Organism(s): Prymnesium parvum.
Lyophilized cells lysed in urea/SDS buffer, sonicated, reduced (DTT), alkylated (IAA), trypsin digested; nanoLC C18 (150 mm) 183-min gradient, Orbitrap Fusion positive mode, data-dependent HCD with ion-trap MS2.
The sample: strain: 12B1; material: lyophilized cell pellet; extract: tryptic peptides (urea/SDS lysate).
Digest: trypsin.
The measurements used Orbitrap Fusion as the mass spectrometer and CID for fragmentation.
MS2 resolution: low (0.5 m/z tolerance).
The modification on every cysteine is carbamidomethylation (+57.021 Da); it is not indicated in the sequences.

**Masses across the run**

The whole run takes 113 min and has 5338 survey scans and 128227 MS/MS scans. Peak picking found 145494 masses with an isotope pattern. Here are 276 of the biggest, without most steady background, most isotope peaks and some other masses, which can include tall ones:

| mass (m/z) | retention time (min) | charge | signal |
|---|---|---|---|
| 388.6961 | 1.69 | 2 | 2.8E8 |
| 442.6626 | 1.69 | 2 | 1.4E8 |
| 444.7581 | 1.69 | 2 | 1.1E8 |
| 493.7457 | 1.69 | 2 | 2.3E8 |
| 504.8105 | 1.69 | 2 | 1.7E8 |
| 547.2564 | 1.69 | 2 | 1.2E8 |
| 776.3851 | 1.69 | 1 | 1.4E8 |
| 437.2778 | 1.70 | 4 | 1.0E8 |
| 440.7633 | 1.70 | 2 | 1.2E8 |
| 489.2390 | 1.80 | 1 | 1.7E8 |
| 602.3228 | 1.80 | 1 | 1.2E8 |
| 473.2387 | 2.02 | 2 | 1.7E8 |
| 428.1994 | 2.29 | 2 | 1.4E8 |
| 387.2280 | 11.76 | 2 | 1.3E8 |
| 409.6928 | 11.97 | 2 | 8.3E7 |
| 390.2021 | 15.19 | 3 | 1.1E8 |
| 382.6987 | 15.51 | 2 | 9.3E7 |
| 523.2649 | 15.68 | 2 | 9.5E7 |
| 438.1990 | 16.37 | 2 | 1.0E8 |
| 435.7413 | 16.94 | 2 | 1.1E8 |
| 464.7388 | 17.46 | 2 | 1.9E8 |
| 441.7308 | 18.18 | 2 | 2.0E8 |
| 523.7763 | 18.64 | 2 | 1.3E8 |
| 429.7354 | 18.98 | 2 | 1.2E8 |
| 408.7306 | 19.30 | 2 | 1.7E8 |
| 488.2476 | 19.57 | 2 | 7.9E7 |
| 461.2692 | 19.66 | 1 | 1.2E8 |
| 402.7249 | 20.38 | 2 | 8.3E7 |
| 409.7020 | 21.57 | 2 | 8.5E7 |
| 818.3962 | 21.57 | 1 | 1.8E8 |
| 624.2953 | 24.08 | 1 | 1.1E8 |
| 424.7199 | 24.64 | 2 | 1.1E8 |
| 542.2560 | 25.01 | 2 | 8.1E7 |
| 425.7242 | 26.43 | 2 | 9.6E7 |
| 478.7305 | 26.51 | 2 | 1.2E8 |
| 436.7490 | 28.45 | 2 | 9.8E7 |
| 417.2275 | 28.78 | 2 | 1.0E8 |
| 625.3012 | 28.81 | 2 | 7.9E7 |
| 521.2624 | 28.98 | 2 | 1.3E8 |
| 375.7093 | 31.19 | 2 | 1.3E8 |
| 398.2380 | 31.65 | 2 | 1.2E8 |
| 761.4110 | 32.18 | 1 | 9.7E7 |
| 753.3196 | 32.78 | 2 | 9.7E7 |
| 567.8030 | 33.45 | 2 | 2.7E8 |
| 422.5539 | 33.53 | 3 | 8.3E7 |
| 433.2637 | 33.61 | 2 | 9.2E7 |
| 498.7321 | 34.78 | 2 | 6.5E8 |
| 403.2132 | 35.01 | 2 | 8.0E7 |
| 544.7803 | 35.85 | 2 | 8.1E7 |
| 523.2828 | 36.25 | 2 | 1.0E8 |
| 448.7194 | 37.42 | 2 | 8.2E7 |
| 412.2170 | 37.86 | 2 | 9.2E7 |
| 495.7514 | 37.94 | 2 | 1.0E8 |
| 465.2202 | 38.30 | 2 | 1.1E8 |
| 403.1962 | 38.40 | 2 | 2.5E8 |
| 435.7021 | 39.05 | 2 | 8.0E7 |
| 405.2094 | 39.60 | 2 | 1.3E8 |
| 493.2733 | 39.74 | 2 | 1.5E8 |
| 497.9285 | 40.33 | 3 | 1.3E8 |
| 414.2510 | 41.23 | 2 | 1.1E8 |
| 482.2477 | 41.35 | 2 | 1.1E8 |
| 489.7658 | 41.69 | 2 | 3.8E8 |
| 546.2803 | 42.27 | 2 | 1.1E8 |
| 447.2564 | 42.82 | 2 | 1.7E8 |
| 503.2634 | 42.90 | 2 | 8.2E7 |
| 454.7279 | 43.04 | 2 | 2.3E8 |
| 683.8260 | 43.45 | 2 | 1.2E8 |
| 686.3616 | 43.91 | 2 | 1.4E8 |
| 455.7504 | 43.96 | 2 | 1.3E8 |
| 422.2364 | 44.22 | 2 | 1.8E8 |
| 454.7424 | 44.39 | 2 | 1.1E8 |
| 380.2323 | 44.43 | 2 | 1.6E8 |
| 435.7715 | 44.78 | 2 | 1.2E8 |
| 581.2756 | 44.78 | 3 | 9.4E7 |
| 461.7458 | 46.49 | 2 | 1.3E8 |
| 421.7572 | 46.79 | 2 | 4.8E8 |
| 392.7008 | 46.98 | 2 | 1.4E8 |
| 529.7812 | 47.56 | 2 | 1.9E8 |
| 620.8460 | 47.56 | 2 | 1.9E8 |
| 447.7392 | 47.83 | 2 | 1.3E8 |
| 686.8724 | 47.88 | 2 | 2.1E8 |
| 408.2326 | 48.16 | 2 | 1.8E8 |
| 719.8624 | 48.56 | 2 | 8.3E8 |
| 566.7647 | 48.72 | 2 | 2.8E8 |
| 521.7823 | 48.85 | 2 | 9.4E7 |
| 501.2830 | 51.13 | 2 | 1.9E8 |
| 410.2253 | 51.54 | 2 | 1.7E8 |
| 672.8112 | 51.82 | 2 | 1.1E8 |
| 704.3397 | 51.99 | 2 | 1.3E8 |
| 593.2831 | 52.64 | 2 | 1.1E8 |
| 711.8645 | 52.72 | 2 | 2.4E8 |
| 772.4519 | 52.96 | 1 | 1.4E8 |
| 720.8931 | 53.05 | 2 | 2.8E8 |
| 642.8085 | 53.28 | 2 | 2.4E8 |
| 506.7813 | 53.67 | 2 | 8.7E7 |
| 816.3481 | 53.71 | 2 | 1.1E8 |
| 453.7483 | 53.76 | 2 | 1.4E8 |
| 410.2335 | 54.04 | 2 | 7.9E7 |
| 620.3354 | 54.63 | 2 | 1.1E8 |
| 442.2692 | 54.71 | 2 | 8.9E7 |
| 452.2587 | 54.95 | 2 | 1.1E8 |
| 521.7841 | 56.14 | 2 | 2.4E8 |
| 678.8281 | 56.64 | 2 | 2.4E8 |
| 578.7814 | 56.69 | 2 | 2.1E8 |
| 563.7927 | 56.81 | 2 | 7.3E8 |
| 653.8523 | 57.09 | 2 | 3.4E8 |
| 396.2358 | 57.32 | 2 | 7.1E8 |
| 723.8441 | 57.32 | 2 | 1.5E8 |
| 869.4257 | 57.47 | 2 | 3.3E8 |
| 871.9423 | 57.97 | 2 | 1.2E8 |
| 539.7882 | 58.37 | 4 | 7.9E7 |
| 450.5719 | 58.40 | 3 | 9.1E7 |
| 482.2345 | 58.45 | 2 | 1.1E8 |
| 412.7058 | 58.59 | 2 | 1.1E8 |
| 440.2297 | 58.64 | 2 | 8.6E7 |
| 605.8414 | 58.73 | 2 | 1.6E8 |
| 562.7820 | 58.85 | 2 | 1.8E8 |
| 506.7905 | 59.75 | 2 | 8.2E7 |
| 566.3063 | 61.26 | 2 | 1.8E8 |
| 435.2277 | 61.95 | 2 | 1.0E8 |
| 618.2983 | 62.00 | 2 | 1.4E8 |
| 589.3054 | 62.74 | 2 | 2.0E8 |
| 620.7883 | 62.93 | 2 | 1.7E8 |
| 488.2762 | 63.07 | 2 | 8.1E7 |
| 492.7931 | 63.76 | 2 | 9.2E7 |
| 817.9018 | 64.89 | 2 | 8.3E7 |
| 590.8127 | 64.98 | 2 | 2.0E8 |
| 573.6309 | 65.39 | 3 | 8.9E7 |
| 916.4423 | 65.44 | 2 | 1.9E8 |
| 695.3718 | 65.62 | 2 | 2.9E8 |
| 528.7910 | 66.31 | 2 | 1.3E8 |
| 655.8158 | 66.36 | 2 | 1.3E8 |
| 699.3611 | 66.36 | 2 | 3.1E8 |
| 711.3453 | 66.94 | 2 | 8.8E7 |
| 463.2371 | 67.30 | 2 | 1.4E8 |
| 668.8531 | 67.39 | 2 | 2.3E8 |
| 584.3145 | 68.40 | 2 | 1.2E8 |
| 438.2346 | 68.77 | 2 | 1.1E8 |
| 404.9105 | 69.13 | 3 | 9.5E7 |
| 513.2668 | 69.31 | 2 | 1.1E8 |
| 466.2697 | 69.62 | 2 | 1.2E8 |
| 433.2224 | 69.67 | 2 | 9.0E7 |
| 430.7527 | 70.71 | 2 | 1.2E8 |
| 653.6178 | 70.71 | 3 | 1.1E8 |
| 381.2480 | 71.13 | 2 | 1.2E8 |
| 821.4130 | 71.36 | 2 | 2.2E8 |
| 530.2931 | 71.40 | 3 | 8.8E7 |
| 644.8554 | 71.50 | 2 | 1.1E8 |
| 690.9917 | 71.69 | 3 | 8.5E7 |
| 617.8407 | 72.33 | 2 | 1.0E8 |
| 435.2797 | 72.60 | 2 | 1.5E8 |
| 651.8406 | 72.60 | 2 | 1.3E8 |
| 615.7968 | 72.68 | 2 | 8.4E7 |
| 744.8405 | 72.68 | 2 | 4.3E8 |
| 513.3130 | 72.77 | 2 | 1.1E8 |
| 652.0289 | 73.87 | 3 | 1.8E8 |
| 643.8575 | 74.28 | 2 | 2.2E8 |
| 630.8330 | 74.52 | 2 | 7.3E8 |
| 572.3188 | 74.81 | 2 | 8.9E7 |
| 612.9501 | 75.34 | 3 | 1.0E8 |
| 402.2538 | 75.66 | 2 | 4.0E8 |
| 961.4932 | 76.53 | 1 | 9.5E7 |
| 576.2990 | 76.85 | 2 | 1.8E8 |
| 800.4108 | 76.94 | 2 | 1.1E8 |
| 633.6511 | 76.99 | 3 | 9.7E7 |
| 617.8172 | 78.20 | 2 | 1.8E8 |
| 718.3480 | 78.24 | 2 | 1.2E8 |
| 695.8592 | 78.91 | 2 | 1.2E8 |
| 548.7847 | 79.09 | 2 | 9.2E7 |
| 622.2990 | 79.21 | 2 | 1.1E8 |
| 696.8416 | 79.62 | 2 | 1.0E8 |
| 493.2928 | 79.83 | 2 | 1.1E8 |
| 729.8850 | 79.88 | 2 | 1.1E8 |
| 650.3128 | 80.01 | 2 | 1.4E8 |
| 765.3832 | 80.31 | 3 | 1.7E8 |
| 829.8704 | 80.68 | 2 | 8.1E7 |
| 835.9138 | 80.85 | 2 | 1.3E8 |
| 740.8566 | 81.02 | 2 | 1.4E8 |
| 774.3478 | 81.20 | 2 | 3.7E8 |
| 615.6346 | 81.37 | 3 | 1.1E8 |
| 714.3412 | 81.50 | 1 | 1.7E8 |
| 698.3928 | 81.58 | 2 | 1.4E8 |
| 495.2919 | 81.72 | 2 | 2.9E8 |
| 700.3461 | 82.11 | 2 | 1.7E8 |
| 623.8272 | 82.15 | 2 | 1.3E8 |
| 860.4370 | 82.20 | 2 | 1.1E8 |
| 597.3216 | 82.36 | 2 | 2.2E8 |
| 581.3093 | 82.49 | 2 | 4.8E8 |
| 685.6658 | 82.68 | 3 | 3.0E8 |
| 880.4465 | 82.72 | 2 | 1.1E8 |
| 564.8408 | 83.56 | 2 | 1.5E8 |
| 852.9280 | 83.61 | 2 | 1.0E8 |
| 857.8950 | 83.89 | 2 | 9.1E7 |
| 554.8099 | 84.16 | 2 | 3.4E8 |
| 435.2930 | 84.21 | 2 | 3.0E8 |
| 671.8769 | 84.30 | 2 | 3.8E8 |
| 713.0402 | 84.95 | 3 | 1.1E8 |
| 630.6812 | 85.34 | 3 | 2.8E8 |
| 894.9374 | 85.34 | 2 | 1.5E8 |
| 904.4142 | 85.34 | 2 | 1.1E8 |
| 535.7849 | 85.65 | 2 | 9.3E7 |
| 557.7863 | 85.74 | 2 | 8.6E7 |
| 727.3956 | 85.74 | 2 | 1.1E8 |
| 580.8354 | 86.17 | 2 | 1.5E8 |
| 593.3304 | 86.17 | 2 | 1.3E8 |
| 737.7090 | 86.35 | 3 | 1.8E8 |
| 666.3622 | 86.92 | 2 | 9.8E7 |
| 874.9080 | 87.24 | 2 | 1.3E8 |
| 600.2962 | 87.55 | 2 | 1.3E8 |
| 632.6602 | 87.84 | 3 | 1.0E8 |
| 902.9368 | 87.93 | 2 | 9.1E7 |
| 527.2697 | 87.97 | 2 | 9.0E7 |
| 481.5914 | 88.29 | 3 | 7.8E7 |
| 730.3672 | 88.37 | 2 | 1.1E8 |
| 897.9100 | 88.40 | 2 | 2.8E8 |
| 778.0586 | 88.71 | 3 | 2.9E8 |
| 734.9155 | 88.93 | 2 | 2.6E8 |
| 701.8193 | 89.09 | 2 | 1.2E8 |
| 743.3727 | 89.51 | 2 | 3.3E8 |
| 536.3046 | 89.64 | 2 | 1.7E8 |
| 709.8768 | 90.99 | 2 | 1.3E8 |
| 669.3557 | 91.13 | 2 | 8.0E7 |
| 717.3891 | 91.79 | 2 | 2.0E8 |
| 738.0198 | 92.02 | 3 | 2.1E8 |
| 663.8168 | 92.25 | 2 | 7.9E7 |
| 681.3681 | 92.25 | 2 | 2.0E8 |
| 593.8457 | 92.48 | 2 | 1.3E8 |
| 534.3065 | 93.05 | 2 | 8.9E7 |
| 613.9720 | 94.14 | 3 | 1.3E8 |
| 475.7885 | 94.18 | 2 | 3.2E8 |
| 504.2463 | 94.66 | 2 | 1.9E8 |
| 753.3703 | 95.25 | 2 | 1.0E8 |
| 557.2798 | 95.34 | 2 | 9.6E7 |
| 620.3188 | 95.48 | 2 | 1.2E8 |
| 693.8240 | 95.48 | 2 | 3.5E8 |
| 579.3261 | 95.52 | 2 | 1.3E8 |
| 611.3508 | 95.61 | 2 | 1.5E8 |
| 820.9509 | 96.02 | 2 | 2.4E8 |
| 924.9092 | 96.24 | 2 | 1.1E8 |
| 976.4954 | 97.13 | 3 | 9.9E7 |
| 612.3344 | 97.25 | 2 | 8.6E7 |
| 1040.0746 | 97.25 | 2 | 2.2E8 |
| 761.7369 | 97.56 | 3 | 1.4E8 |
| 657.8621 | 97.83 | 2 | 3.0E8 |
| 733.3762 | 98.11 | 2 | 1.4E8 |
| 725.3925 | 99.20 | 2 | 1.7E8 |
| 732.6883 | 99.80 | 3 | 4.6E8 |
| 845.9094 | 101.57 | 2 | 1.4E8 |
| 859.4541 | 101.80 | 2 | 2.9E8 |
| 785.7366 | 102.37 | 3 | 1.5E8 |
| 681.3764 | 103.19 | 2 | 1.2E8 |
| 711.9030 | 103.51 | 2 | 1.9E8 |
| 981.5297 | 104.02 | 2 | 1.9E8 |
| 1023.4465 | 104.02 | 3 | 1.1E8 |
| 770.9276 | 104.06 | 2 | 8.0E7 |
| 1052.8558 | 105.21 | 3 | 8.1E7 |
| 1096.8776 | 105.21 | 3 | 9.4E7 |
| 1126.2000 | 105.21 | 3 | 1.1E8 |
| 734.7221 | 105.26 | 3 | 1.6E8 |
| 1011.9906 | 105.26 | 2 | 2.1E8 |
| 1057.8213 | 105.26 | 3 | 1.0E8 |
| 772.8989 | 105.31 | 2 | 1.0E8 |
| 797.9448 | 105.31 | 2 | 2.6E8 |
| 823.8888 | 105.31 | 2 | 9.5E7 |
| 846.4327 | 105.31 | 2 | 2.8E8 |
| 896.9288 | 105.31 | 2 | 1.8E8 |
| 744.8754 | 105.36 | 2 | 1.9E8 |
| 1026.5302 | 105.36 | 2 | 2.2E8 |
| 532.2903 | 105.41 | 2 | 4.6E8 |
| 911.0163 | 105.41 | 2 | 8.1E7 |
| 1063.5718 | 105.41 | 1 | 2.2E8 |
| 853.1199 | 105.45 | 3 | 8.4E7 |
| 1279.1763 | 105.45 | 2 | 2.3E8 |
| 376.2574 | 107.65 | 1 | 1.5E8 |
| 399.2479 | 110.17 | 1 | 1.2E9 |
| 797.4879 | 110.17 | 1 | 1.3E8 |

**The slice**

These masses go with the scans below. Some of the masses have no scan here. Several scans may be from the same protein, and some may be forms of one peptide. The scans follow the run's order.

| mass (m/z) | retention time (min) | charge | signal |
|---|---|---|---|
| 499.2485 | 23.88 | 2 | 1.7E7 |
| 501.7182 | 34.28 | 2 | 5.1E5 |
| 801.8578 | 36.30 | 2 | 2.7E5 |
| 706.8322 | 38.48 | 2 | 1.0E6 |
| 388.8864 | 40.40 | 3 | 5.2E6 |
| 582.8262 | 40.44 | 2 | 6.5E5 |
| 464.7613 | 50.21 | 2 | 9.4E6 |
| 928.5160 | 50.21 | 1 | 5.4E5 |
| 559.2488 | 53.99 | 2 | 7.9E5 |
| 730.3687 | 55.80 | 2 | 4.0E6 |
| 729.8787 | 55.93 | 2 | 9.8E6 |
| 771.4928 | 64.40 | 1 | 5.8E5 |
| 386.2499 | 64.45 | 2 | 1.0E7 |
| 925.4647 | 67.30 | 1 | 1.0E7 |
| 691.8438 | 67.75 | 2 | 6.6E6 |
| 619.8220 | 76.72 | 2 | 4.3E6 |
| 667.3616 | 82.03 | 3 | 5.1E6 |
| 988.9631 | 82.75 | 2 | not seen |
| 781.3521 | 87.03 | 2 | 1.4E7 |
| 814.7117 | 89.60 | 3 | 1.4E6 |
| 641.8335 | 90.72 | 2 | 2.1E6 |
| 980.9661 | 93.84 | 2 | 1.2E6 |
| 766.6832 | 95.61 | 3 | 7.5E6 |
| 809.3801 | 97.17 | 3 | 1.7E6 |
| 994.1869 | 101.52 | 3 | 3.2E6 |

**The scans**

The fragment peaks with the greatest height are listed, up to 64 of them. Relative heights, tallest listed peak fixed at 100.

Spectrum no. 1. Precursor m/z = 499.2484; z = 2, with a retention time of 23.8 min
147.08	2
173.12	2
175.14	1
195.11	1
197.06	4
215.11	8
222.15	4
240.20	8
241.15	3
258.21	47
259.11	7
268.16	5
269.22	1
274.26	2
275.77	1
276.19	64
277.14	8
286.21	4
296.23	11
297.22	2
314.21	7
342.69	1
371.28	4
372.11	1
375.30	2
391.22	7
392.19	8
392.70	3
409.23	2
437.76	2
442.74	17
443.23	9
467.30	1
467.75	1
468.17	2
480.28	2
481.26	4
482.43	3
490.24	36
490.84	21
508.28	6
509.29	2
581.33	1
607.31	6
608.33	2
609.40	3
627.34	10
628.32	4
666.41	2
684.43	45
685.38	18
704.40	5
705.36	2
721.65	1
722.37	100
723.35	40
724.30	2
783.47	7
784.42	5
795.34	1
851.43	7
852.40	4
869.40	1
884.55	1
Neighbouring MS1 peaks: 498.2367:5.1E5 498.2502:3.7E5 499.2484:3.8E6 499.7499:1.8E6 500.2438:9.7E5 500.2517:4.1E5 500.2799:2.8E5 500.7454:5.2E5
Proposed peptide: [Acetyl]-ATVGHVDEK
Match probability: 99%
From: AMP-dependent synthetase/ligase domain-containing protein (AB1Y20_002949, A0AB34JAL9)
Fragment ions: b_2-18 197.06 | b_2 215.11 | y_2-18 258.21 | y_2 276.19 | a_3 286.21 | b_3-18 296.23 | b_3 314.21 | b_4 371.28 | b_4 isotope 372.11 | y_3 391.22 | y_7(2+) 392.19 | y_8(2+) 442.74 | b_5 508.28 | b_5 isotope 509.29 | b_6 607.31 | b_6 isotope 608.33 | y_5-18 609.40 | y_5 627.34 | y_5 isotope 628.32 | y_6 684.43 | y_6 isotope 685.38 | b_7-18 704.40 | b_7-18 isotope 705.36 | b_7 722.37 | b_7 isotope 723.35 | y_7 783.47 | b_8 851.43 | b_8 isotope 852.40

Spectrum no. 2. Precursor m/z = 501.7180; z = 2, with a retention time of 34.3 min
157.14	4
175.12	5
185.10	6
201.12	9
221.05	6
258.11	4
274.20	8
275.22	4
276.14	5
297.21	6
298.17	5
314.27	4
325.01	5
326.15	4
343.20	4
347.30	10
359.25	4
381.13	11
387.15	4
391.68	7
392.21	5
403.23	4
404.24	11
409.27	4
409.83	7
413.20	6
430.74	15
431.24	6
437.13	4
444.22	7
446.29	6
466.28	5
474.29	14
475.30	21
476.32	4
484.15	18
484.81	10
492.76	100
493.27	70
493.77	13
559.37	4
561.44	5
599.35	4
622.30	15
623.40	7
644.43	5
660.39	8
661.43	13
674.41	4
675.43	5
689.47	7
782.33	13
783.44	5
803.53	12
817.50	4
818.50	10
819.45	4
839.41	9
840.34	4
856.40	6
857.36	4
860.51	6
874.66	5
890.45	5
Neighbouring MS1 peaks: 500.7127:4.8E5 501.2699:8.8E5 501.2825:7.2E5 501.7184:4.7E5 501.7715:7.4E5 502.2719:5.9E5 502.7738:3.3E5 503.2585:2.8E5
Proposed peptide: YGCFAGAEK
Match probability: 99%
From: Thioredoxin domain-containing protein (AB1Y20_020580, A0AB34JYF8)
Fragment ions: b_2 221.05 | y_2 276.14 | y_3 347.30 | b_3 381.13 | y_7(2+) 391.68 | y_4 404.24 | y_5 475.30 | y_5 isotope 476.32 | prec-18(2+) 492.76 | b_5 599.35 | y_6 622.30 | y_6 isotope 623.40 | y_7 782.33 | y_7 isotope 783.44 | y_8 839.41 | y_8 isotope 840.34 | b_8 856.40 | b_8 isotope 857.36

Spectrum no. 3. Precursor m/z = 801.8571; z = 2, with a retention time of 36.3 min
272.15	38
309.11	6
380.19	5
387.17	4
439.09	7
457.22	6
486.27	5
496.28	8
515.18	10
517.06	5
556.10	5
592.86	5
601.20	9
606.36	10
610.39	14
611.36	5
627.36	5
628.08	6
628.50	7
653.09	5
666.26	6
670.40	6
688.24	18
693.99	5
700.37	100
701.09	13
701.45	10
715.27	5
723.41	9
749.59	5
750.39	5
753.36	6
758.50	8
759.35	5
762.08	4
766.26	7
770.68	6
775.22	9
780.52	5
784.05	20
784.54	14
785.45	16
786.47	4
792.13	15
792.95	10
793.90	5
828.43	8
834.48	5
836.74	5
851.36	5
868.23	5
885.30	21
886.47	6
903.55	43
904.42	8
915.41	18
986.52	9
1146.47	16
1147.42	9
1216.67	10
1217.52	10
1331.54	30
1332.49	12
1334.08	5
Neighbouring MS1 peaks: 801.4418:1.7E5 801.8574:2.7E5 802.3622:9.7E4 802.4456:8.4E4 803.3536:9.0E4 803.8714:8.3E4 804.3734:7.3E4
Proposed peptide: SALNACASQPESDPR
Match probability: 99%
From: Uncharacterized protein (AB1Y20_001653, A0AB34KDX5)
Fragment ions: y_2 or b_3 272.15 | y_3 387.17 | y_12(2+) 666.26 | b_7-18 670.40 | b_7 688.24 | y_6 700.37 | b_8 775.22 | y_7 828.43 | b_9-18 885.30 | b_9 903.55 | b_9 isotope 904.42 | y_8 915.41 | y_9 986.52 | y_10 1146.47 | y_10 isotope 1147.42 | y_11 1217.52 | y_12 or b_13 1331.54

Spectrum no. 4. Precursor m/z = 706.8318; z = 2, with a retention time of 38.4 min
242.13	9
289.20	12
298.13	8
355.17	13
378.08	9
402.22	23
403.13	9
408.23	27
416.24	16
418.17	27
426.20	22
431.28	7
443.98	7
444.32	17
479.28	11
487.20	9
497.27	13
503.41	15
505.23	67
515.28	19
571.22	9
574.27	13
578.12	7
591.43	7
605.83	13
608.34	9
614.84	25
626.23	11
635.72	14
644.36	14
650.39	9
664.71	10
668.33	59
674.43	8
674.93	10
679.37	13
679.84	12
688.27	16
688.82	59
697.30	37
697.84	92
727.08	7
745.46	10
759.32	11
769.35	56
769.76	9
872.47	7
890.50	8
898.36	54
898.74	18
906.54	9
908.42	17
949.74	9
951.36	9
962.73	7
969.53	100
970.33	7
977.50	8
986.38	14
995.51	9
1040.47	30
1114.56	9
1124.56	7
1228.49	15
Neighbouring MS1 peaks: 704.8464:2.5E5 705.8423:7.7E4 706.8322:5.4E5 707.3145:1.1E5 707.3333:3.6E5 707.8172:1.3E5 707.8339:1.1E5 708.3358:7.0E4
Proposed peptide: LASTAAETYSEGGR
Match probability: 99%
From: Protein TEX261 (AB1Y20_021494, A0AB34JLP9)
Fragment ions: y_3 289.20 | b_4-18 355.17 | a_5 416.24 | y_4 418.17 | b_5-18 426.20 | b_5 444.32 | y_5-18 or a_6 487.20 | b_6-18 497.27 | y_5 505.23 | b_6 515.28 | y_11(2+) 571.22 | y_12(2+) 614.84 | b_7-18 626.23 | b_7 644.36 | y_13(2+) or y_6-18 650.39 | y_6 668.33 | prec-18(2+) 697.84 | b_8 745.46 | y_7 769.35 | b_9-18 890.50 | y_8 898.36 | b_9 908.42 | y_9 969.53 | y_9 isotope 970.33 | b_10-18 977.50 | b_10 995.51 | y_10 1040.47 | b_11 1124.56 | y_12 1228.49

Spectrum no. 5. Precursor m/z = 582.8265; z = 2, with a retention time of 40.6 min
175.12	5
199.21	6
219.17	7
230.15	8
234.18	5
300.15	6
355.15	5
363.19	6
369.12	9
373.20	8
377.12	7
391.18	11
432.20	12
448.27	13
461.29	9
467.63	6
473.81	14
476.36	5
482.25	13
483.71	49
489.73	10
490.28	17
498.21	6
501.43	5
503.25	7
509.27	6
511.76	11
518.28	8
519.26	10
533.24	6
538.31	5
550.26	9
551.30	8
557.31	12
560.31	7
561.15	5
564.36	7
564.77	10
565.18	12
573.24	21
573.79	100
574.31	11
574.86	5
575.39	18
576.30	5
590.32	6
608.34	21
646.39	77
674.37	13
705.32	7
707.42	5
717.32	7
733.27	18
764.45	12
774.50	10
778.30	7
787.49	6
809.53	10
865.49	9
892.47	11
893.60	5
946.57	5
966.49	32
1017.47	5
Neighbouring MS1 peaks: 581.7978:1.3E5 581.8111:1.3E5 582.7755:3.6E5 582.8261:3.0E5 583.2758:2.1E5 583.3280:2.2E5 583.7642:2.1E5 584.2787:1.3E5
Proposed peptide: FAATKPFVQR
Match probability: 99%
From: AMP-dependent synthetase/ligase domain-containing protein (AB1Y20_002949, A0AB34JAL9)
Fragment ions: y_1 175.12 | b_2 219.17 | a_4 363.19 | b_4-18 373.20 | b_4 391.18 | y_8(2+) 473.81 | y_9(2+) 509.27 | b_5 519.26 | prec-18(2+) 573.79 | y_5 646.39 | y_6 774.50 | y_8 946.57 | y_9 1017.47

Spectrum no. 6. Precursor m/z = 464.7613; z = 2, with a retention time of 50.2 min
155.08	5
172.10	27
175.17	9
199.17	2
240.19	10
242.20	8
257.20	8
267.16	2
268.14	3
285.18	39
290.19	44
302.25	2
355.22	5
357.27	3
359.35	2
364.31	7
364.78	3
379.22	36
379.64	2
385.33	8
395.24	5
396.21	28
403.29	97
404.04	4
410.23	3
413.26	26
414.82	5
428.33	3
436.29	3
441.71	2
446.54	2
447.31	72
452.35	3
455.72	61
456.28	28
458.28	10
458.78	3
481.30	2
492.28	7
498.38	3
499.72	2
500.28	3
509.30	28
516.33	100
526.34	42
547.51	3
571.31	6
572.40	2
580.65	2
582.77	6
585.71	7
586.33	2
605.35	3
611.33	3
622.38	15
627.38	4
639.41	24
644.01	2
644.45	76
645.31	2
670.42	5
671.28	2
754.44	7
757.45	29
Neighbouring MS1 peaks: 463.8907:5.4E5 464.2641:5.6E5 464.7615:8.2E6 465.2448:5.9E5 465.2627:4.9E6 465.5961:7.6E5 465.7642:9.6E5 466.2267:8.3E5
Proposed peptide: GNLQIIDR
Match probability: 99%
From: AMP-dependent synthetase/ligase domain-containing protein (AB1Y20_002949, A0AB34JAL9)
Fragment ions: b_2-17 155.08 | b_2 172.10 | y_1 175.17 | a_3 257.20 | b_3-18 267.16 | b_3-17 268.14 | b_3 285.18 | y_2 290.19 | y_6(2+) 379.22 | y_3-18 or a_4 385.33 | b_4-18 395.24 | b_4-17 396.21 | y_3 403.29 | b_4 413.26 | y_7(2+) 436.29 | prec-18(2+) 455.72 | b_5-17 509.30 | y_4 516.33 | b_5 526.34 | b_6-17 622.38 | y_5-17 627.38 | b_6 639.41 | y_5 644.45 | y_5 isotope 645.31 | b_7 754.44 | y_6 757.45

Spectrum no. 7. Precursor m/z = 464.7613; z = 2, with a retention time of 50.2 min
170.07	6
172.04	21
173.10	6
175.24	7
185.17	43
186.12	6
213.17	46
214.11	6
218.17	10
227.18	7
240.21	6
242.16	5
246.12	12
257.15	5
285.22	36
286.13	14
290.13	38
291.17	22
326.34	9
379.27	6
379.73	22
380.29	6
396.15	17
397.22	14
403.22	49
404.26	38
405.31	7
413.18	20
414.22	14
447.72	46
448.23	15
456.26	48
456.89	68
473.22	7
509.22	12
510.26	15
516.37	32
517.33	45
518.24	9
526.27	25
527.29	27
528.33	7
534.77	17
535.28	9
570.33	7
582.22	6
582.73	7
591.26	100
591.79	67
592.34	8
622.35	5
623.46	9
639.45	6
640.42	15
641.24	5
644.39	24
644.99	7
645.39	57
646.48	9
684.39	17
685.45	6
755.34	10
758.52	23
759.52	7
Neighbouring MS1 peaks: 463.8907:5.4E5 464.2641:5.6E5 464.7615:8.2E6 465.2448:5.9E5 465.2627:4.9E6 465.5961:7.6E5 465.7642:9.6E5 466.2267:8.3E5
The same precursor as scan 6 and at about the same time. Shared peaks include that scan's b_5, b_6, y_1, y_2, y_3, y_4, y_5 and y_6(2+).
Proposed peptide: GNLQIIDR
Match probability: 99%
From: AMP-dependent synthetase/ligase domain-containing protein (AB1Y20_002949, A0AB34JAL9)
Fragment ions: b_2 172.04 | y_1 175.24 | a_3 257.15 | b_3 285.22 | y_2 290.13 | y_6(2+) 379.27 | b_4-17 396.15 | y_3 403.22 | b_4 413.18 | b_5-17 509.22 | y_4 516.37 | b_5 526.27 | b_6-17 622.35 | b_6 639.45 | y_5 644.39

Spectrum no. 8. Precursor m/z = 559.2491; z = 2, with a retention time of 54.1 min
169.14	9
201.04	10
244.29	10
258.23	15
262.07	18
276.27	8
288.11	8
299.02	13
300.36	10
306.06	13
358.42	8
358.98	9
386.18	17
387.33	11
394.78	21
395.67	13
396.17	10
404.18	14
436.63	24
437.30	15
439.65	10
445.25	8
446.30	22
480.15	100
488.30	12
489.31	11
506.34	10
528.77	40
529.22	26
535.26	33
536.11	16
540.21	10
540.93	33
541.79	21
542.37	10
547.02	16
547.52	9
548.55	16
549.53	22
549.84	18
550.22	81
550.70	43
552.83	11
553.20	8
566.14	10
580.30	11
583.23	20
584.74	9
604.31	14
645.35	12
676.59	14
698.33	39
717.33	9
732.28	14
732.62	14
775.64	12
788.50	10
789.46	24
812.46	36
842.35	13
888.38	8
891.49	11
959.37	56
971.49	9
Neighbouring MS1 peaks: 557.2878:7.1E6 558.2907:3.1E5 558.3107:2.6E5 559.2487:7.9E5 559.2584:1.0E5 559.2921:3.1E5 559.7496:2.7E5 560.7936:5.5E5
Proposed peptide: SAFNYMQEK
Match probability: 99%
From: Protein TEX261 (AB1Y20_021494, A0AB34JLP9)
Fragment ions: y_2 276.27 | b_3-18 288.11 | b_3 306.06 | y_3-18 386.18 | y_3 404.18 | y_7(2+) 480.15 | y_4 535.26 | prec-18(2+) 550.22 | b_5 583.23 | y_5 698.33 | y_6 812.46 | b_7 842.35 | y_7 959.37 | b_8 971.49

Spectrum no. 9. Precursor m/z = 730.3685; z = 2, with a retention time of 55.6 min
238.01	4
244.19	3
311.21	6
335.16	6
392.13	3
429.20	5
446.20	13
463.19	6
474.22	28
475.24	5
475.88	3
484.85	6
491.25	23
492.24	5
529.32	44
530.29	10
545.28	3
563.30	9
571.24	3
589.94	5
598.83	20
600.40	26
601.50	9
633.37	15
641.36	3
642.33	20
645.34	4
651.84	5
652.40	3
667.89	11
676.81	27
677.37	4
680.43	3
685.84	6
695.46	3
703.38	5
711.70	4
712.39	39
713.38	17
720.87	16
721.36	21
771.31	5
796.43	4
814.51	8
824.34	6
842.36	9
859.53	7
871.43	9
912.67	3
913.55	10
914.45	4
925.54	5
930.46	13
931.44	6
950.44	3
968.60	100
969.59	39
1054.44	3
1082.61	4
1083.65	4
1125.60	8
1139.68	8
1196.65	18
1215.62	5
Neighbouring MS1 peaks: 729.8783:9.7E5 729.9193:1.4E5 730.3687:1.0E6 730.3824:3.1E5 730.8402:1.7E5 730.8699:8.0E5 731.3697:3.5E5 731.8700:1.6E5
Proposed peptide: VGYGNPGTLAPTSPK selected as M+1
Match probability: 80%
Alternative assignments: none of these, probability 20%
From: AMP-dependent synthetase/ligase domain-containing protein (AB1Y20_002949, A0AB34JAL9), if the peptide is right
Fragment ions: y_2 244.19 | a_5 463.19 | b_5-17 474.22 | b_5-17 isotope 475.24 | y_10(2+) 484.85 | b_5 491.25 | b_5 isotope 492.24 | y_5 529.32 | y_5 isotope 530.29 | b_6-17 571.24 | y_6 600.40 | y_6 isotope 601.50 | b_7 645.34 | y_13(2+) 651.84 | y_14(2+) 680.43 | y_7-18 695.46 | prec-18(2+) 720.87 | y_8-18 796.43 | y_8 814.51 | b_9-17 842.36 | b_9 859.53 | y_9 871.43 | b_10-17 913.55 | b_10-17 isotope 914.45 | b_10 930.46 | b_10 isotope 931.44 | y_10 968.60 | y_10 isotope 969.59 | y_11 1082.61 | y_12 1139.68 | b_13 1215.62

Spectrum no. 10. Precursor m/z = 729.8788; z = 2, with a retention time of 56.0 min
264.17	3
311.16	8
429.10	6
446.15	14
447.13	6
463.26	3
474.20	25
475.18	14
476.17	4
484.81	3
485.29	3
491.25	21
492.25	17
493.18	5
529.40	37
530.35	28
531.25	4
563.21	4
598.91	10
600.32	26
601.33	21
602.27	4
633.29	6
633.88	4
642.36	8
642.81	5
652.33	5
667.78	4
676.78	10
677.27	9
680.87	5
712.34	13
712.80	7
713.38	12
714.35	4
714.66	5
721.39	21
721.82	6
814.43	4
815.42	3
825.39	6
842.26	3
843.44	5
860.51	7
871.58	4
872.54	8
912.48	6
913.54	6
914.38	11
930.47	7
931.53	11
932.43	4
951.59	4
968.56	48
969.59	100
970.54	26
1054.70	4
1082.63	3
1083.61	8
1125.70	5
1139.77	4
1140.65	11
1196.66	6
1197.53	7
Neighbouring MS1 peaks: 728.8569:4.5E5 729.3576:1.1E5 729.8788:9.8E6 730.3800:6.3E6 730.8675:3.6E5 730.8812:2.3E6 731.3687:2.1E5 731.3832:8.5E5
Proposed peptide: VGYGNPGTLAPTSPK
Match probability: 99%
From: AMP-dependent synthetase/ligase domain-containing protein (AB1Y20_002949, A0AB34JAL9)
Fragment ions: a_5 463.26 | b_5-17 474.20 | y_10(2+) 484.81 | b_5 491.25 | y_5 529.40 | y_6 600.32 | y_8 814.43 | y_9 871.58 | b_10-18 912.48 | b_10-17 913.54 | b_10 930.47 | y_10-17 951.59 | y_10 968.56 | y_11 1082.63 | y_12 1139.77 | b_13-18 1197.53

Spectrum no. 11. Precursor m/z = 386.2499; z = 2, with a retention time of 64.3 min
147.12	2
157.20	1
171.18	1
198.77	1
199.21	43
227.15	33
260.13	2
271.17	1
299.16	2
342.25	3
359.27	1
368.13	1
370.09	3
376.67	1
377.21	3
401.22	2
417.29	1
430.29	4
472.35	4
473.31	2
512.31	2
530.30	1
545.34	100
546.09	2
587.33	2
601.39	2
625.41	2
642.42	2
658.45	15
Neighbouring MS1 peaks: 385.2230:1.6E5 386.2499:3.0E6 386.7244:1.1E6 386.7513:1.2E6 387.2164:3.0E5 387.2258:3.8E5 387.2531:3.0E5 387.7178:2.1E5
Proposed peptide: LLDAVLK
Match probability: 95%
From: AMP-dependent synthetase/ligase domain-containing protein (AB1Y20_002949, A0AB34JAL9)
Fragment ions: a_2 199.21 | b_2 227.15 | prec-18(2+) 377.21 | y_4 430.29 | y_5 545.34 | y_6 658.45

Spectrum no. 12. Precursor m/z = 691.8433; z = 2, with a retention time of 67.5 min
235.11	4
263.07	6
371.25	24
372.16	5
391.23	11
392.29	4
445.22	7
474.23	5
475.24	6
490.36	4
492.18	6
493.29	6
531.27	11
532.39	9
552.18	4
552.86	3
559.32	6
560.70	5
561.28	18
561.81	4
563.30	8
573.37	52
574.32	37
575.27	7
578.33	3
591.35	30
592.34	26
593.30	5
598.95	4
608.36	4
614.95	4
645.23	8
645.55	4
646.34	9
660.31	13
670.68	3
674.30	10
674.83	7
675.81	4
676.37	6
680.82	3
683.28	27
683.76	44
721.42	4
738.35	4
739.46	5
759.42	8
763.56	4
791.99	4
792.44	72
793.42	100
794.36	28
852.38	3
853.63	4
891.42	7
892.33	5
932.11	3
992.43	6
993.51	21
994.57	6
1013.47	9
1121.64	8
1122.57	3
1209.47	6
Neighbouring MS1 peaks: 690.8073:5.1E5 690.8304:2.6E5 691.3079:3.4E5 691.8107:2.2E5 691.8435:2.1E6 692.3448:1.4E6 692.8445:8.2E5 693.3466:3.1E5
Proposed peptide: YVQTVFNCPVR
Match probability: 99%
From: AMP-dependent synthetase/ligase domain-containing protein (AB1Y20_002949, A0AB34JAL9)
Fragment ions: a_2 235.11 | b_2 263.07 | y_3 371.25 | y_3 isotope 372.16 | b_3 391.23 | b_3 isotope 392.29 | b_4-18 474.23 | b_4-17 475.24 | b_4 492.18 | y_4 531.27 | a_5 563.30 | b_5-18 573.37 | b_5 591.35 | y_5 645.23 | prec-17(2+) 683.76 | b_6-17 721.42 | b_6 738.35 | y_6 792.44 | b_7 852.38 | y_7 891.42 | y_7 isotope 892.33 | y_8 992.43

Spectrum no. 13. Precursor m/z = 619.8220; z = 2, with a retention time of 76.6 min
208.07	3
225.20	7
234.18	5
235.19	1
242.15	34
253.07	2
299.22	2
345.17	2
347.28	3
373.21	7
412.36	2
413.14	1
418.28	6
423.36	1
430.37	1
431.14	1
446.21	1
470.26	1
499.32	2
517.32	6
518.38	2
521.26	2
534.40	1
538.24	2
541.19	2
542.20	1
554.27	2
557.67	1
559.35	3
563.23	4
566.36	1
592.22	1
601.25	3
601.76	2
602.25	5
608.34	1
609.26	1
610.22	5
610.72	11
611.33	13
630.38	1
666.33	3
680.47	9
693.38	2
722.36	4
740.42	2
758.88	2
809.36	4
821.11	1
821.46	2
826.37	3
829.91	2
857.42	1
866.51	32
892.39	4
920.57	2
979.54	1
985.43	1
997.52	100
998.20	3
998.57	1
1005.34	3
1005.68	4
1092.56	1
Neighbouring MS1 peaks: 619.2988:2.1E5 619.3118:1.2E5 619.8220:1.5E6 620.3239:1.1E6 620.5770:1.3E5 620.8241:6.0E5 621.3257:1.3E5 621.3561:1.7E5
Proposed peptide: LQMGEYVALSK
Match probability: 99%
From: AMP-dependent synthetase/ligase domain-containing protein (AB1Y20_002949, A0AB34JAL9)
Fragment ions: b_2-17 225.20 | y_2 234.18 | b_2 242.15 | y_3 347.28 | b_3 373.21 | y_4 418.28 | y_5 517.32 | y_5 isotope 518.38 | b_5 559.35 | y_10(2+) 563.23 | prec-18(2+) 610.72 | y_6 680.47 | b_6 722.36 | y_7 809.36 | b_7 821.46 | y_8 866.51 | b_8 892.39 | y_9 997.52 | b_9 1005.68

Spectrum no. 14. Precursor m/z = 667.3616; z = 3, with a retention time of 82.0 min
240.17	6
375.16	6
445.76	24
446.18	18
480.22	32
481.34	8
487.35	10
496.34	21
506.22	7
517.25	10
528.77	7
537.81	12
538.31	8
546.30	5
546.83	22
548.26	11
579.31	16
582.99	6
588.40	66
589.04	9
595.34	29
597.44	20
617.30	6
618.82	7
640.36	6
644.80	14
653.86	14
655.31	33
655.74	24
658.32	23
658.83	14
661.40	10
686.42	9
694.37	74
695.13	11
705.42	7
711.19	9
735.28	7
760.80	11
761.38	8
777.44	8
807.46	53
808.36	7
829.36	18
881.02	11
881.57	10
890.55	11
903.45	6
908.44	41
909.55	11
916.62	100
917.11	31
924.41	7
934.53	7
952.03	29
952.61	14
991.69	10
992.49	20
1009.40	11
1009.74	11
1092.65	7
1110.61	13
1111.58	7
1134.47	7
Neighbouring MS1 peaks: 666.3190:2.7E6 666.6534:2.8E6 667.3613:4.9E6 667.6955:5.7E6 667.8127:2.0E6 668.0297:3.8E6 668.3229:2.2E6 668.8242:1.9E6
Proposed peptide: PAAGQRPVLTTTIVDGFEK
Match probability: 99%
From: AMP-dependent synthetase/ligase domain-containing protein (AB1Y20_002949, A0AB34JAL9)
Fragment ions: b_3 240.17 | b_9(2+) 445.76 | y_4 480.22 | y_4 isotope 481.34 | b_10-18(2+) 487.35 | b_10(2+) or y_9-18(2+) 496.34 | b_11-18(2+) 537.81 | b_11(2+) or y_10-18(2+) 546.83 | y_5 595.34 | b_12(2+) 597.44 | b_13(2+) 653.86 | y_6 694.37 | b_8 777.44 | y_7 807.46 | y_7 isotope 808.36 | y_16(2+) 881.02 | b_9 890.55 | y_8 908.44 | y_8 isotope 909.55 | y_17(2+) 916.62 | y_18(2+) 952.03 | b_10 991.69 | y_9-17 992.49 | y_9 1009.40 | b_11 1092.65 | y_10 1110.61 | y_10 isotope 1111.58

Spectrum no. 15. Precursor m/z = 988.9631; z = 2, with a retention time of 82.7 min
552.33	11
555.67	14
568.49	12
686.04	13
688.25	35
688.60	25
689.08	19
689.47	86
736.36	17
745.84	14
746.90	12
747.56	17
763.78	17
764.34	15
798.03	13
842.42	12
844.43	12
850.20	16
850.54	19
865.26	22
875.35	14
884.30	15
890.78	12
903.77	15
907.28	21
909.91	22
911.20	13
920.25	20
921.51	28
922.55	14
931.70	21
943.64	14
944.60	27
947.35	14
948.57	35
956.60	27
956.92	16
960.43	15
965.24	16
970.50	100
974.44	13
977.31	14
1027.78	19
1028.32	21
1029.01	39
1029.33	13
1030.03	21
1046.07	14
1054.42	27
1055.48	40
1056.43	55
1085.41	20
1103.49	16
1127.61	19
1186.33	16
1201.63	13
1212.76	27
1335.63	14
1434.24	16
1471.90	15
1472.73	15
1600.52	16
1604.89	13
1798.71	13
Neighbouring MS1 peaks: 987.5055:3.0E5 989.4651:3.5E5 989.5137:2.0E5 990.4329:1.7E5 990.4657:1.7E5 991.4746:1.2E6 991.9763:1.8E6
Proposed peptide: TAAELGVDGELAAM[Oxidation]CVEPK
Match probability: 90%
From: AMP-dependent synthetase/ligase domain-containing protein (AB1Y20_002949, A0AB34JAL9)
Fragment ions: y_7 850.54 | y_8 921.51 | y_8 isotope 922.55 | b_10 943.64 | b_11 1056.43 | b_12 1127.61 | y_12 1335.63 | y_15 or b_16 1604.89

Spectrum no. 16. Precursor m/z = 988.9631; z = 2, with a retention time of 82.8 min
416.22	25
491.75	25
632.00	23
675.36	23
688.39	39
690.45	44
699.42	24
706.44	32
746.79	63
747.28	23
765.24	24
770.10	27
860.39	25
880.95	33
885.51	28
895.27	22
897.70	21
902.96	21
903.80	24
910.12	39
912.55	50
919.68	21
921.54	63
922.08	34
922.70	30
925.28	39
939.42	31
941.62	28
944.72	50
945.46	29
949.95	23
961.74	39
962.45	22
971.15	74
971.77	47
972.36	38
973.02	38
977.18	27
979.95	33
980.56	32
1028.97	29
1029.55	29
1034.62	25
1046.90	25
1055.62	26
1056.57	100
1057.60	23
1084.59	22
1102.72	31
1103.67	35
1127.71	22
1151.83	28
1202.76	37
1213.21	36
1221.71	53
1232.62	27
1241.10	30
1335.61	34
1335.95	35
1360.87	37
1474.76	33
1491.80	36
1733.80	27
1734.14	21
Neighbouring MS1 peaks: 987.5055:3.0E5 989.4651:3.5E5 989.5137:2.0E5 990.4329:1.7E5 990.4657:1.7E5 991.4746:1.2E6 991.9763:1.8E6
The same precursor as scan 15 and at about the same time. Recurring here: that scan's b_11, b_12, y_8 and y_12.
Proposed peptide: TAAELGVDGELAAM[Oxidation]CVEPK
Match probability: 90%
From: AMP-dependent synthetase/ligase domain-containing protein (AB1Y20_002949, A0AB34JAL9)
Fragment ions: y_14(2+) 746.79 | y_17(2+) 902.96 | y_8 921.54 | prec-18(2+) 979.95 | y_9 1034.62 | b_11 1056.57 | b_11 isotope 1057.60 | b_12 1127.71 | y_12 1335.95 | y_14 1491.80 | b_17 or y_16 1733.80

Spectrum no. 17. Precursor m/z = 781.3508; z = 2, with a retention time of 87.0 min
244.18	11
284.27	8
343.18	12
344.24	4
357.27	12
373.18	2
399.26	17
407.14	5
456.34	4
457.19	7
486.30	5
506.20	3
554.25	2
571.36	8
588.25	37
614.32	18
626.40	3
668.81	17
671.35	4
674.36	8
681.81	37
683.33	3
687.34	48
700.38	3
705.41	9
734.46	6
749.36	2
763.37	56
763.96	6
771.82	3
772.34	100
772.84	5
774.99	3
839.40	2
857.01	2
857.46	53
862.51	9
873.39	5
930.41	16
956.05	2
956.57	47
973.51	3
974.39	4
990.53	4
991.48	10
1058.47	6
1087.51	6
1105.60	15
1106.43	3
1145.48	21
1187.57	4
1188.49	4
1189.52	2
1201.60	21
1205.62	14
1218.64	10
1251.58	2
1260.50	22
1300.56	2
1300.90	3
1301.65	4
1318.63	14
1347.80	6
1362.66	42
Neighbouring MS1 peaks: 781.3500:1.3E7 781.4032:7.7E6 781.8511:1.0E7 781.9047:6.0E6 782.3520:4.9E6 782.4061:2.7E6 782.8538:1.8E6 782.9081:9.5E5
Proposed peptide: YFCTGDIGQFTPR
Match probability: 30%
Alternative assignments: RKGGGGGEEGEGEEGR selected as M+1, probability 15%; none of these, probability 55%
The evidence is split between these peptides.
From: AMP-dependent synthetase/ligase domain-containing protein (AB1Y20_002949, A0AB34JAL9), if the peptide is right
Fragment ions, taking the likeliest candidate: y_3 373.18 | b_4-18 554.25 | y_11(2+) 626.40 | y_6 705.41 | prec-18(2+) 772.34 | b_7-18 839.40 | b_7 857.46 | y_9-17 973.51 | y_9 990.53 | y_11 1251.58

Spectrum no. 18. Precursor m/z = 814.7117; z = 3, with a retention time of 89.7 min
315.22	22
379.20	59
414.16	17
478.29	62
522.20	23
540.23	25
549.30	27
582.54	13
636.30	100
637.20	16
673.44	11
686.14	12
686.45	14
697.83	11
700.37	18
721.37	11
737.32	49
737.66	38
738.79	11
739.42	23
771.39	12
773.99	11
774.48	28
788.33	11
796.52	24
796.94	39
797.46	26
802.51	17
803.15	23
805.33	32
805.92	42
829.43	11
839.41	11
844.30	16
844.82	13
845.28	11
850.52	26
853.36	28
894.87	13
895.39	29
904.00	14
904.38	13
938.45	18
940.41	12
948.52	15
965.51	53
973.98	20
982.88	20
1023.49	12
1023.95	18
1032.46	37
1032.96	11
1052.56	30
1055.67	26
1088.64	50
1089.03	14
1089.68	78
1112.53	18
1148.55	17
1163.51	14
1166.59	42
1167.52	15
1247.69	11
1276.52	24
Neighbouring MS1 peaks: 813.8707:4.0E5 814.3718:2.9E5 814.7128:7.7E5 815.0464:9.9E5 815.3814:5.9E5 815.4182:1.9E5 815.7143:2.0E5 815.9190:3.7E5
Proposed peptide: LRDWEEGNYLNSDLTSAVGM[Oxidation]R
Match probability: 99%
From: AMP-dependent synthetase/ligase domain-containing protein (AB1Y20_002949, A0AB34JAL9)
Fragment ions: y_3 379.20 | y_4 478.29 | y_5 549.30 | b_9(2+) 582.54 | y_6 636.30 | y_6 isotope 637.20 | b_5 700.37 | y_7 737.32 | b_12(2+) 739.42 | b_13(2+) 796.94 | b_6 829.43 | y_8 850.52 | b_14(2+) 853.36 | b_15(2+) 904.00 | b_16-18(2+) 938.45 | y_9-17 948.52 | y_9 965.51 | b_17-18(2+) 973.98 | b_18-18(2+) 1023.49 | b_18(2+) 1032.46 | y_10 1052.56 | b_9 1163.51 | y_11 1166.59 | y_11 isotope 1167.52

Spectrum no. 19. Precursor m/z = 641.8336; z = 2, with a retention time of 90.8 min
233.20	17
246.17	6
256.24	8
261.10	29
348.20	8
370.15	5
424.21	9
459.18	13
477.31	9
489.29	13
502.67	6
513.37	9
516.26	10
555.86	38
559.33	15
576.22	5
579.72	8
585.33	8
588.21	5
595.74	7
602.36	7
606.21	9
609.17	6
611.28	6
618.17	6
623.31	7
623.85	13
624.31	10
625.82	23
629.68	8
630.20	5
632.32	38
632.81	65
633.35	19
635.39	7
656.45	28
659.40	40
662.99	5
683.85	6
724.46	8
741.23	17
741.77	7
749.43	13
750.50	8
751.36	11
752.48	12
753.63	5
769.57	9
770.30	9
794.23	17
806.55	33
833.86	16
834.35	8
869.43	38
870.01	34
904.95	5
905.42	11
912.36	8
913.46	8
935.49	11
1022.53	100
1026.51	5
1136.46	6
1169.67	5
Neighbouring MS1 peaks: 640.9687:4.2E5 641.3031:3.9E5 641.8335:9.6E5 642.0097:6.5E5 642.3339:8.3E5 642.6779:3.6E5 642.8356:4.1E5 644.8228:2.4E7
Proposed peptide: LFSEFGLNEVK
Match probability: 99%
From: Methyltransferase type 11 domain-containing protein (AB1Y20_020902, A0AB34JJX9)
Fragment ions: a_2 233.20 | y_2 246.17 | b_2 261.10 | b_3 348.20 | b_4-18 459.18 | b_4 477.31 | y_4 489.29 | y_5 602.36 | b_5-18 606.21 | b_5 624.31 | prec-18(2+) 632.81 | y_6 659.40 | y_7 806.55 | y_8 935.49 | y_9 1022.53 | b_10 1136.46 | y_10 1169.67

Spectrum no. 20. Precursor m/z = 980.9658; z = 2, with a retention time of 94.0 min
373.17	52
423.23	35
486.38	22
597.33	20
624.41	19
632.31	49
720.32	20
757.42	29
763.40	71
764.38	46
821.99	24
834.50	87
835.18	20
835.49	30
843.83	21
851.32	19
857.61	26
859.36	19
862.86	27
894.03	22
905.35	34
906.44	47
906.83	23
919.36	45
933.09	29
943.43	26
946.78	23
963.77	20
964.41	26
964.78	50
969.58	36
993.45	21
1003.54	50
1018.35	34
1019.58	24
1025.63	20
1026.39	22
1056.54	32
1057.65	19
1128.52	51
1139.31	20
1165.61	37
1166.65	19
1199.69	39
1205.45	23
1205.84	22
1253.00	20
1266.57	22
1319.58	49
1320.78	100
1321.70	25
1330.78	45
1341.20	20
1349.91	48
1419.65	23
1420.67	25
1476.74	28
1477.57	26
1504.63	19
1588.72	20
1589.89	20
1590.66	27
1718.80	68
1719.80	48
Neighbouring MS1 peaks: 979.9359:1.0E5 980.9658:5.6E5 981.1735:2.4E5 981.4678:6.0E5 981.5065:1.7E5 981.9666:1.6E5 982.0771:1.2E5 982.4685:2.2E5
Against scan 15, the neutral mass is about 15.99 Da lighter. Recurring here: scan 15's b_10 and b_11. Moved by the same mass: that scan's y_7 to 834.50, y_8 to 905.35, y_12 to 1319.58.
Proposed peptide: TAAELGVDGELAAMCVEPK
Match probability: 99%
From: AMP-dependent synthetase/ligase domain-containing protein (AB1Y20_002949, A0AB34JAL9)
Fragment ions: y_3 or b_4 373.17 | b_5 486.38 | b_7-18 624.41 | y_5 632.31 | b_8 757.42 | y_6 763.40 | y_7 834.50 | y_16(2+) 859.36 | y_8 905.35 | b_10 943.43 | y_9 1018.35 | b_11 1056.54 | b_11 isotope 1057.65 | y_12 1319.58 | b_16 or y_15 1588.72

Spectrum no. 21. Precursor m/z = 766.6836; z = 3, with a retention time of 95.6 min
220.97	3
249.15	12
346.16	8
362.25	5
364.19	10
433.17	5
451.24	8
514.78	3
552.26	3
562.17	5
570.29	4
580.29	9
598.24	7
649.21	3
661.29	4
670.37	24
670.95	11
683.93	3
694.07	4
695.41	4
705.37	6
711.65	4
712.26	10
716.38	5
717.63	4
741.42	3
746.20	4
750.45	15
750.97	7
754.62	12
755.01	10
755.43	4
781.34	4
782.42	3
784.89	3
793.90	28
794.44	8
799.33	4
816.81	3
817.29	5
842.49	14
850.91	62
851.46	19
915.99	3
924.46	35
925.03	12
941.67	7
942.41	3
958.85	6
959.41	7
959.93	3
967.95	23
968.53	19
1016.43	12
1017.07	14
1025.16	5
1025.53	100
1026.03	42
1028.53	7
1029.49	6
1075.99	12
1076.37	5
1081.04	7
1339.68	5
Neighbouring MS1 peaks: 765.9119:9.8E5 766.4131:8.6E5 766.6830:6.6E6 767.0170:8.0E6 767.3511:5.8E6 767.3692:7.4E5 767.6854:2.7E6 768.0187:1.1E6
Proposed peptide: FTDSFNSCPTLWHTIEASGK
Match probability: 99%
From: AMP-dependent synthetase/ligase domain-containing protein (AB1Y20_002949, A0AB34JAL9)
Fragment ions: b_2 249.15 | b_3-18 346.16 | y_4 362.25 | b_3 364.19 | b_4-18 433.17 | b_4 451.24 | y_9(2+) 514.78 | b_5-18 580.29 | b_5 598.24 | y_12(2+) 670.37 | y_7 705.37 | b_6 712.26 | y_13-18(2+) 741.42 | y_13(2+) 750.45 | b_7-18 781.34 | y_14-18(2+) 784.89 | y_14(2+) 793.90 | b_7 799.33 | y_8 842.49 | y_15(2+) 850.91 | y_16(2+) 924.46 | b_8-17 942.41 | b_8 959.41 | y_17(2+) 967.95 | y_18-18(2+) 1016.43 | y_18(2+) 1025.53 | y_9 1028.53 | y_9 isotope 1029.49 | y_19(2+) 1075.99 | y_12 1339.68

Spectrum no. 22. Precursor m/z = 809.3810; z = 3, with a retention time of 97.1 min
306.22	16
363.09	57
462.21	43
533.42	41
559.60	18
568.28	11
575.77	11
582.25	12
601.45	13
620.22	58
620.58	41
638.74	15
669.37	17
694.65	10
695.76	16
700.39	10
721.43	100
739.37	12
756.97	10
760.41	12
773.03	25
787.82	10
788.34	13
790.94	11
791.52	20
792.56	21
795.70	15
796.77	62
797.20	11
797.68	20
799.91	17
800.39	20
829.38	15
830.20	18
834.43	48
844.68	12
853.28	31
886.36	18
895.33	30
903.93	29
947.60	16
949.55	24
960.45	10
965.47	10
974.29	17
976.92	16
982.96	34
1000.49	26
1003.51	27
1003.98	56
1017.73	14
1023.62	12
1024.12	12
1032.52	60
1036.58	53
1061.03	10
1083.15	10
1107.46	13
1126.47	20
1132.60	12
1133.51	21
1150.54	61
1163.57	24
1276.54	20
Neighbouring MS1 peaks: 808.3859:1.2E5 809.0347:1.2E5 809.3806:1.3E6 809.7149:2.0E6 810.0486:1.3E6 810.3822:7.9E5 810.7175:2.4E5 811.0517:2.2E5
Relative to scan 18, this peptide measures about 15.99 Da lighter. The peaks in common include scan 18's b_6, b_9, b_9(2+), b_12(2+), b_13(2+), b_14(2+), b_15(2+) and b_18(2+). Moved by the same mass: that scan's y_3 to 363.09, y_4 to 462.21, y_5 to 533.42, y_6 to 620.22, y_7 to 721.43.
Proposed peptide: LRDWEEGNYLNSDLTSAVGMR
Match probability: 99%
From: AMP-dependent synthetase/ligase domain-containing protein (AB1Y20_002949, A0AB34JAL9)
Fragment ions: y_2 306.22 | y_3 363.09 | y_4 462.21 | y_5 533.42 | y_11(2+) 575.77 | b_9(2+) 582.25 | y_6 620.22 | b_10(2+) 638.74 | b_11(2+) 695.76 | b_5 700.39 | y_7 721.43 | b_12(2+) 739.37 | b_13(2+) 796.77 | b_6 829.38 | y_8 834.43 | b_14-18(2+) 844.68 | b_14(2+) 853.28 | b_7 886.36 | b_15(2+) 903.93 | b_16(2+) 947.60 | y_9 949.55 | b_17(2+) 982.96 | b_8 1000.49 | b_18-18(2+) 1023.62 | b_18(2+) 1032.52 | y_10 1036.58 | b_19(2+) 1061.03 | b_20(2+) 1126.47 | y_11 1150.54 | b_9 1163.57 | b_10 1276.54

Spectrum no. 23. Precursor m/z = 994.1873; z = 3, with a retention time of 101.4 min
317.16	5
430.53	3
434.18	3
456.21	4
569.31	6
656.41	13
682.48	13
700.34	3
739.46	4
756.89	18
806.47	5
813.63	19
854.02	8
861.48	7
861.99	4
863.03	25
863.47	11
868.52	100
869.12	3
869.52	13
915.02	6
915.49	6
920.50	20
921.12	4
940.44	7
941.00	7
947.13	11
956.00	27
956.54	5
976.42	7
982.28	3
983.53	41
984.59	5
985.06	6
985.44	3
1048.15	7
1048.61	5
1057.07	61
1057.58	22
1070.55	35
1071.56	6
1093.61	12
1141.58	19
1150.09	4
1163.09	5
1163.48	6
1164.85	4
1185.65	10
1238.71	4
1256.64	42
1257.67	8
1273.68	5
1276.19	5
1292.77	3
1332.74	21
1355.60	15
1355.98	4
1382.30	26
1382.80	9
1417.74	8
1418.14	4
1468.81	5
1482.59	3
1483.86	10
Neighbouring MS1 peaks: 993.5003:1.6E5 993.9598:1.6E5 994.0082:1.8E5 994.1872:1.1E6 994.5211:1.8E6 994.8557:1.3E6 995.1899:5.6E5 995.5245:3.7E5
Proposed peptide: RGEILIGGPTVAQGYLVDASDPDPEIVAK
Match probability: 99%
From: AMP-dependent synthetase/ligase domain-containing protein (AB1Y20_002949, A0AB34JAL9)
Fragment ions: y_3 317.16 | b_4 456.21 | b_5 569.31 | y_6 656.41 | b_6 682.48 | b_7 739.46 | b_15(2+) 756.89 | b_16(2+) 813.63 | b_17-18(2+) 854.02 | b_17(2+) 863.03 | y_8 868.52 | b_18(2+) 920.50 | b_19-18(2+) 947.13 | b_19(2+) 956.00 | y_9 983.53 | y_9 isotope 984.59 | y_19-18(2+) 985.06 | b_21-18(2+) 1048.15 | b_21(2+) 1057.07 | y_10 1070.55 | y_10 isotope 1071.56 | b_11 1093.61 | y_11 1141.58 | y_23(2+) 1150.09 | b_23(2+) 1163.09 | y_12 1256.64 | y_12 isotope 1257.67 | b_25(2+) 1276.19 | b_13 1292.77 | b_26(2+) or b_14-17 1332.74 | y_13 1355.60 | b_27(2+) 1382.30 | b_28(2+) 1417.74 | y_14 1468.81

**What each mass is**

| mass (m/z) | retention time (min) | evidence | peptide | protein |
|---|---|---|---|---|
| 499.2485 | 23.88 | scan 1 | [Acetyl]-ATVGHVDEK | AMP-dependent synthetase/ligase domain-containing protein (A0AB34JAL9) |
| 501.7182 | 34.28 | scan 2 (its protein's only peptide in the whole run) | YGCFAGAEK | Thioredoxin domain-containing protein (A0AB34JYF8) (rests on one peptide) |
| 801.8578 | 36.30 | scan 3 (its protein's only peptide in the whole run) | SALNACASQPESDPR | Uncharacterized protein (A0AB34KDX5) (rests on one peptide) |
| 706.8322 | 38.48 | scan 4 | LASTAAETYSEGGR | Protein TEX261 (A0AB34JLP9) |
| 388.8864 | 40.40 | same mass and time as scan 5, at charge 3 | FAATKPFVQR | AMP-dependent synthetase/ligase domain-containing protein (A0AB34JAL9) |
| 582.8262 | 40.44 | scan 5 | FAATKPFVQR | AMP-dependent synthetase/ligase domain-containing protein (A0AB34JAL9) |
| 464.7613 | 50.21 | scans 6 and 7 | GNLQIIDR | AMP-dependent synthetase/ligase domain-containing protein (A0AB34JAL9) |
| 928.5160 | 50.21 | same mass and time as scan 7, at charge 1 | GNLQIIDR | AMP-dependent synthetase/ligase domain-containing protein (A0AB34JAL9) |
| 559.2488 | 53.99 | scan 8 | SAFNYMQEK | Protein TEX261 (A0AB34JLP9) |
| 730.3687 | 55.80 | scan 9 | VGYGNPGTLAPTSPK selected as M+1 (uncertain) | AMP-dependent synthetase/ligase domain-containing protein (A0AB34JAL9), if the peptide is right |
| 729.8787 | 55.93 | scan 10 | VGYGNPGTLAPTSPK | AMP-dependent synthetase/ligase domain-containing protein (A0AB34JAL9) |
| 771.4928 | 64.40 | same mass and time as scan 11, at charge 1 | LLDAVLK | AMP-dependent synthetase/ligase domain-containing protein (A0AB34JAL9) |
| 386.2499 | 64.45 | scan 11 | LLDAVLK | AMP-dependent synthetase/ligase domain-containing protein (A0AB34JAL9) |
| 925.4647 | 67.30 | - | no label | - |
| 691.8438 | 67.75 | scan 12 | YVQTVFNCPVR | AMP-dependent synthetase/ligase domain-containing protein (A0AB34JAL9) |
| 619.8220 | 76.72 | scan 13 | LQMGEYVALSK | AMP-dependent synthetase/ligase domain-containing protein (A0AB34JAL9) |
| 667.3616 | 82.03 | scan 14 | PAAGQRPVLTTTIVDGFEK | AMP-dependent synthetase/ligase domain-containing protein (A0AB34JAL9) |
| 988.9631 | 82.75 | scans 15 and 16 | TAAELGVDGELAAM[Oxidation]CVEPK | AMP-dependent synthetase/ligase domain-containing protein (A0AB34JAL9) |
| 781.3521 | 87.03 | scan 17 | YFCTGDIGQFTPR (only a guess) | AMP-dependent synthetase/ligase domain-containing protein (A0AB34JAL9), if the peptide is right |
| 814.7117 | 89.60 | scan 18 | LRDWEEGNYLNSDLTSAVGM[Oxidation]R | AMP-dependent synthetase/ligase domain-containing protein (A0AB34JAL9) |
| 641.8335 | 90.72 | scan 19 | LFSEFGLNEVK | Methyltransferase type 11 domain-containing protein (A0AB34JJX9) |
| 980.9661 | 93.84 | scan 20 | TAAELGVDGELAAMCVEPK | AMP-dependent synthetase/ligase domain-containing protein (A0AB34JAL9) |
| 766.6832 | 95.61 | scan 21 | FTDSFNSCPTLWHTIEASGK | AMP-dependent synthetase/ligase domain-containing protein (A0AB34JAL9) |
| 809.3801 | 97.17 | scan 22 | LRDWEEGNYLNSDLTSAVGMR | AMP-dependent synthetase/ligase domain-containing protein (A0AB34JAL9) |
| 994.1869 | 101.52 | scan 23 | RGEILIGGPTVAQGYLVDASDPDPEIVAK | AMP-dependent synthetase/ligase domain-containing protein (A0AB34JAL9) |

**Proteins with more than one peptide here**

- Scans 1, 5, 6, 7, 10, 11, 12, 13, 14, 15, 16, 18, 20, 21, 22 and 23: 12 peptides of AMP-dependent synthetase/ligase domain-containing protein (AB1Y20_002949, A0AB34JAL9). These scans cover residues 2-10, 22-41, 47-65, 296-310, 348-357, 414-424, 460-509, 535-542, 549-559 and 598-623 of its 681 residues. Scans 9 and 17 may belong here too.
- Scans 4 and 8: 2 peptides of Protein TEX261 (AB1Y20_021494, A0AB34JLP9). These scans cover residues 156-169 and 178-186 of its 198 residues.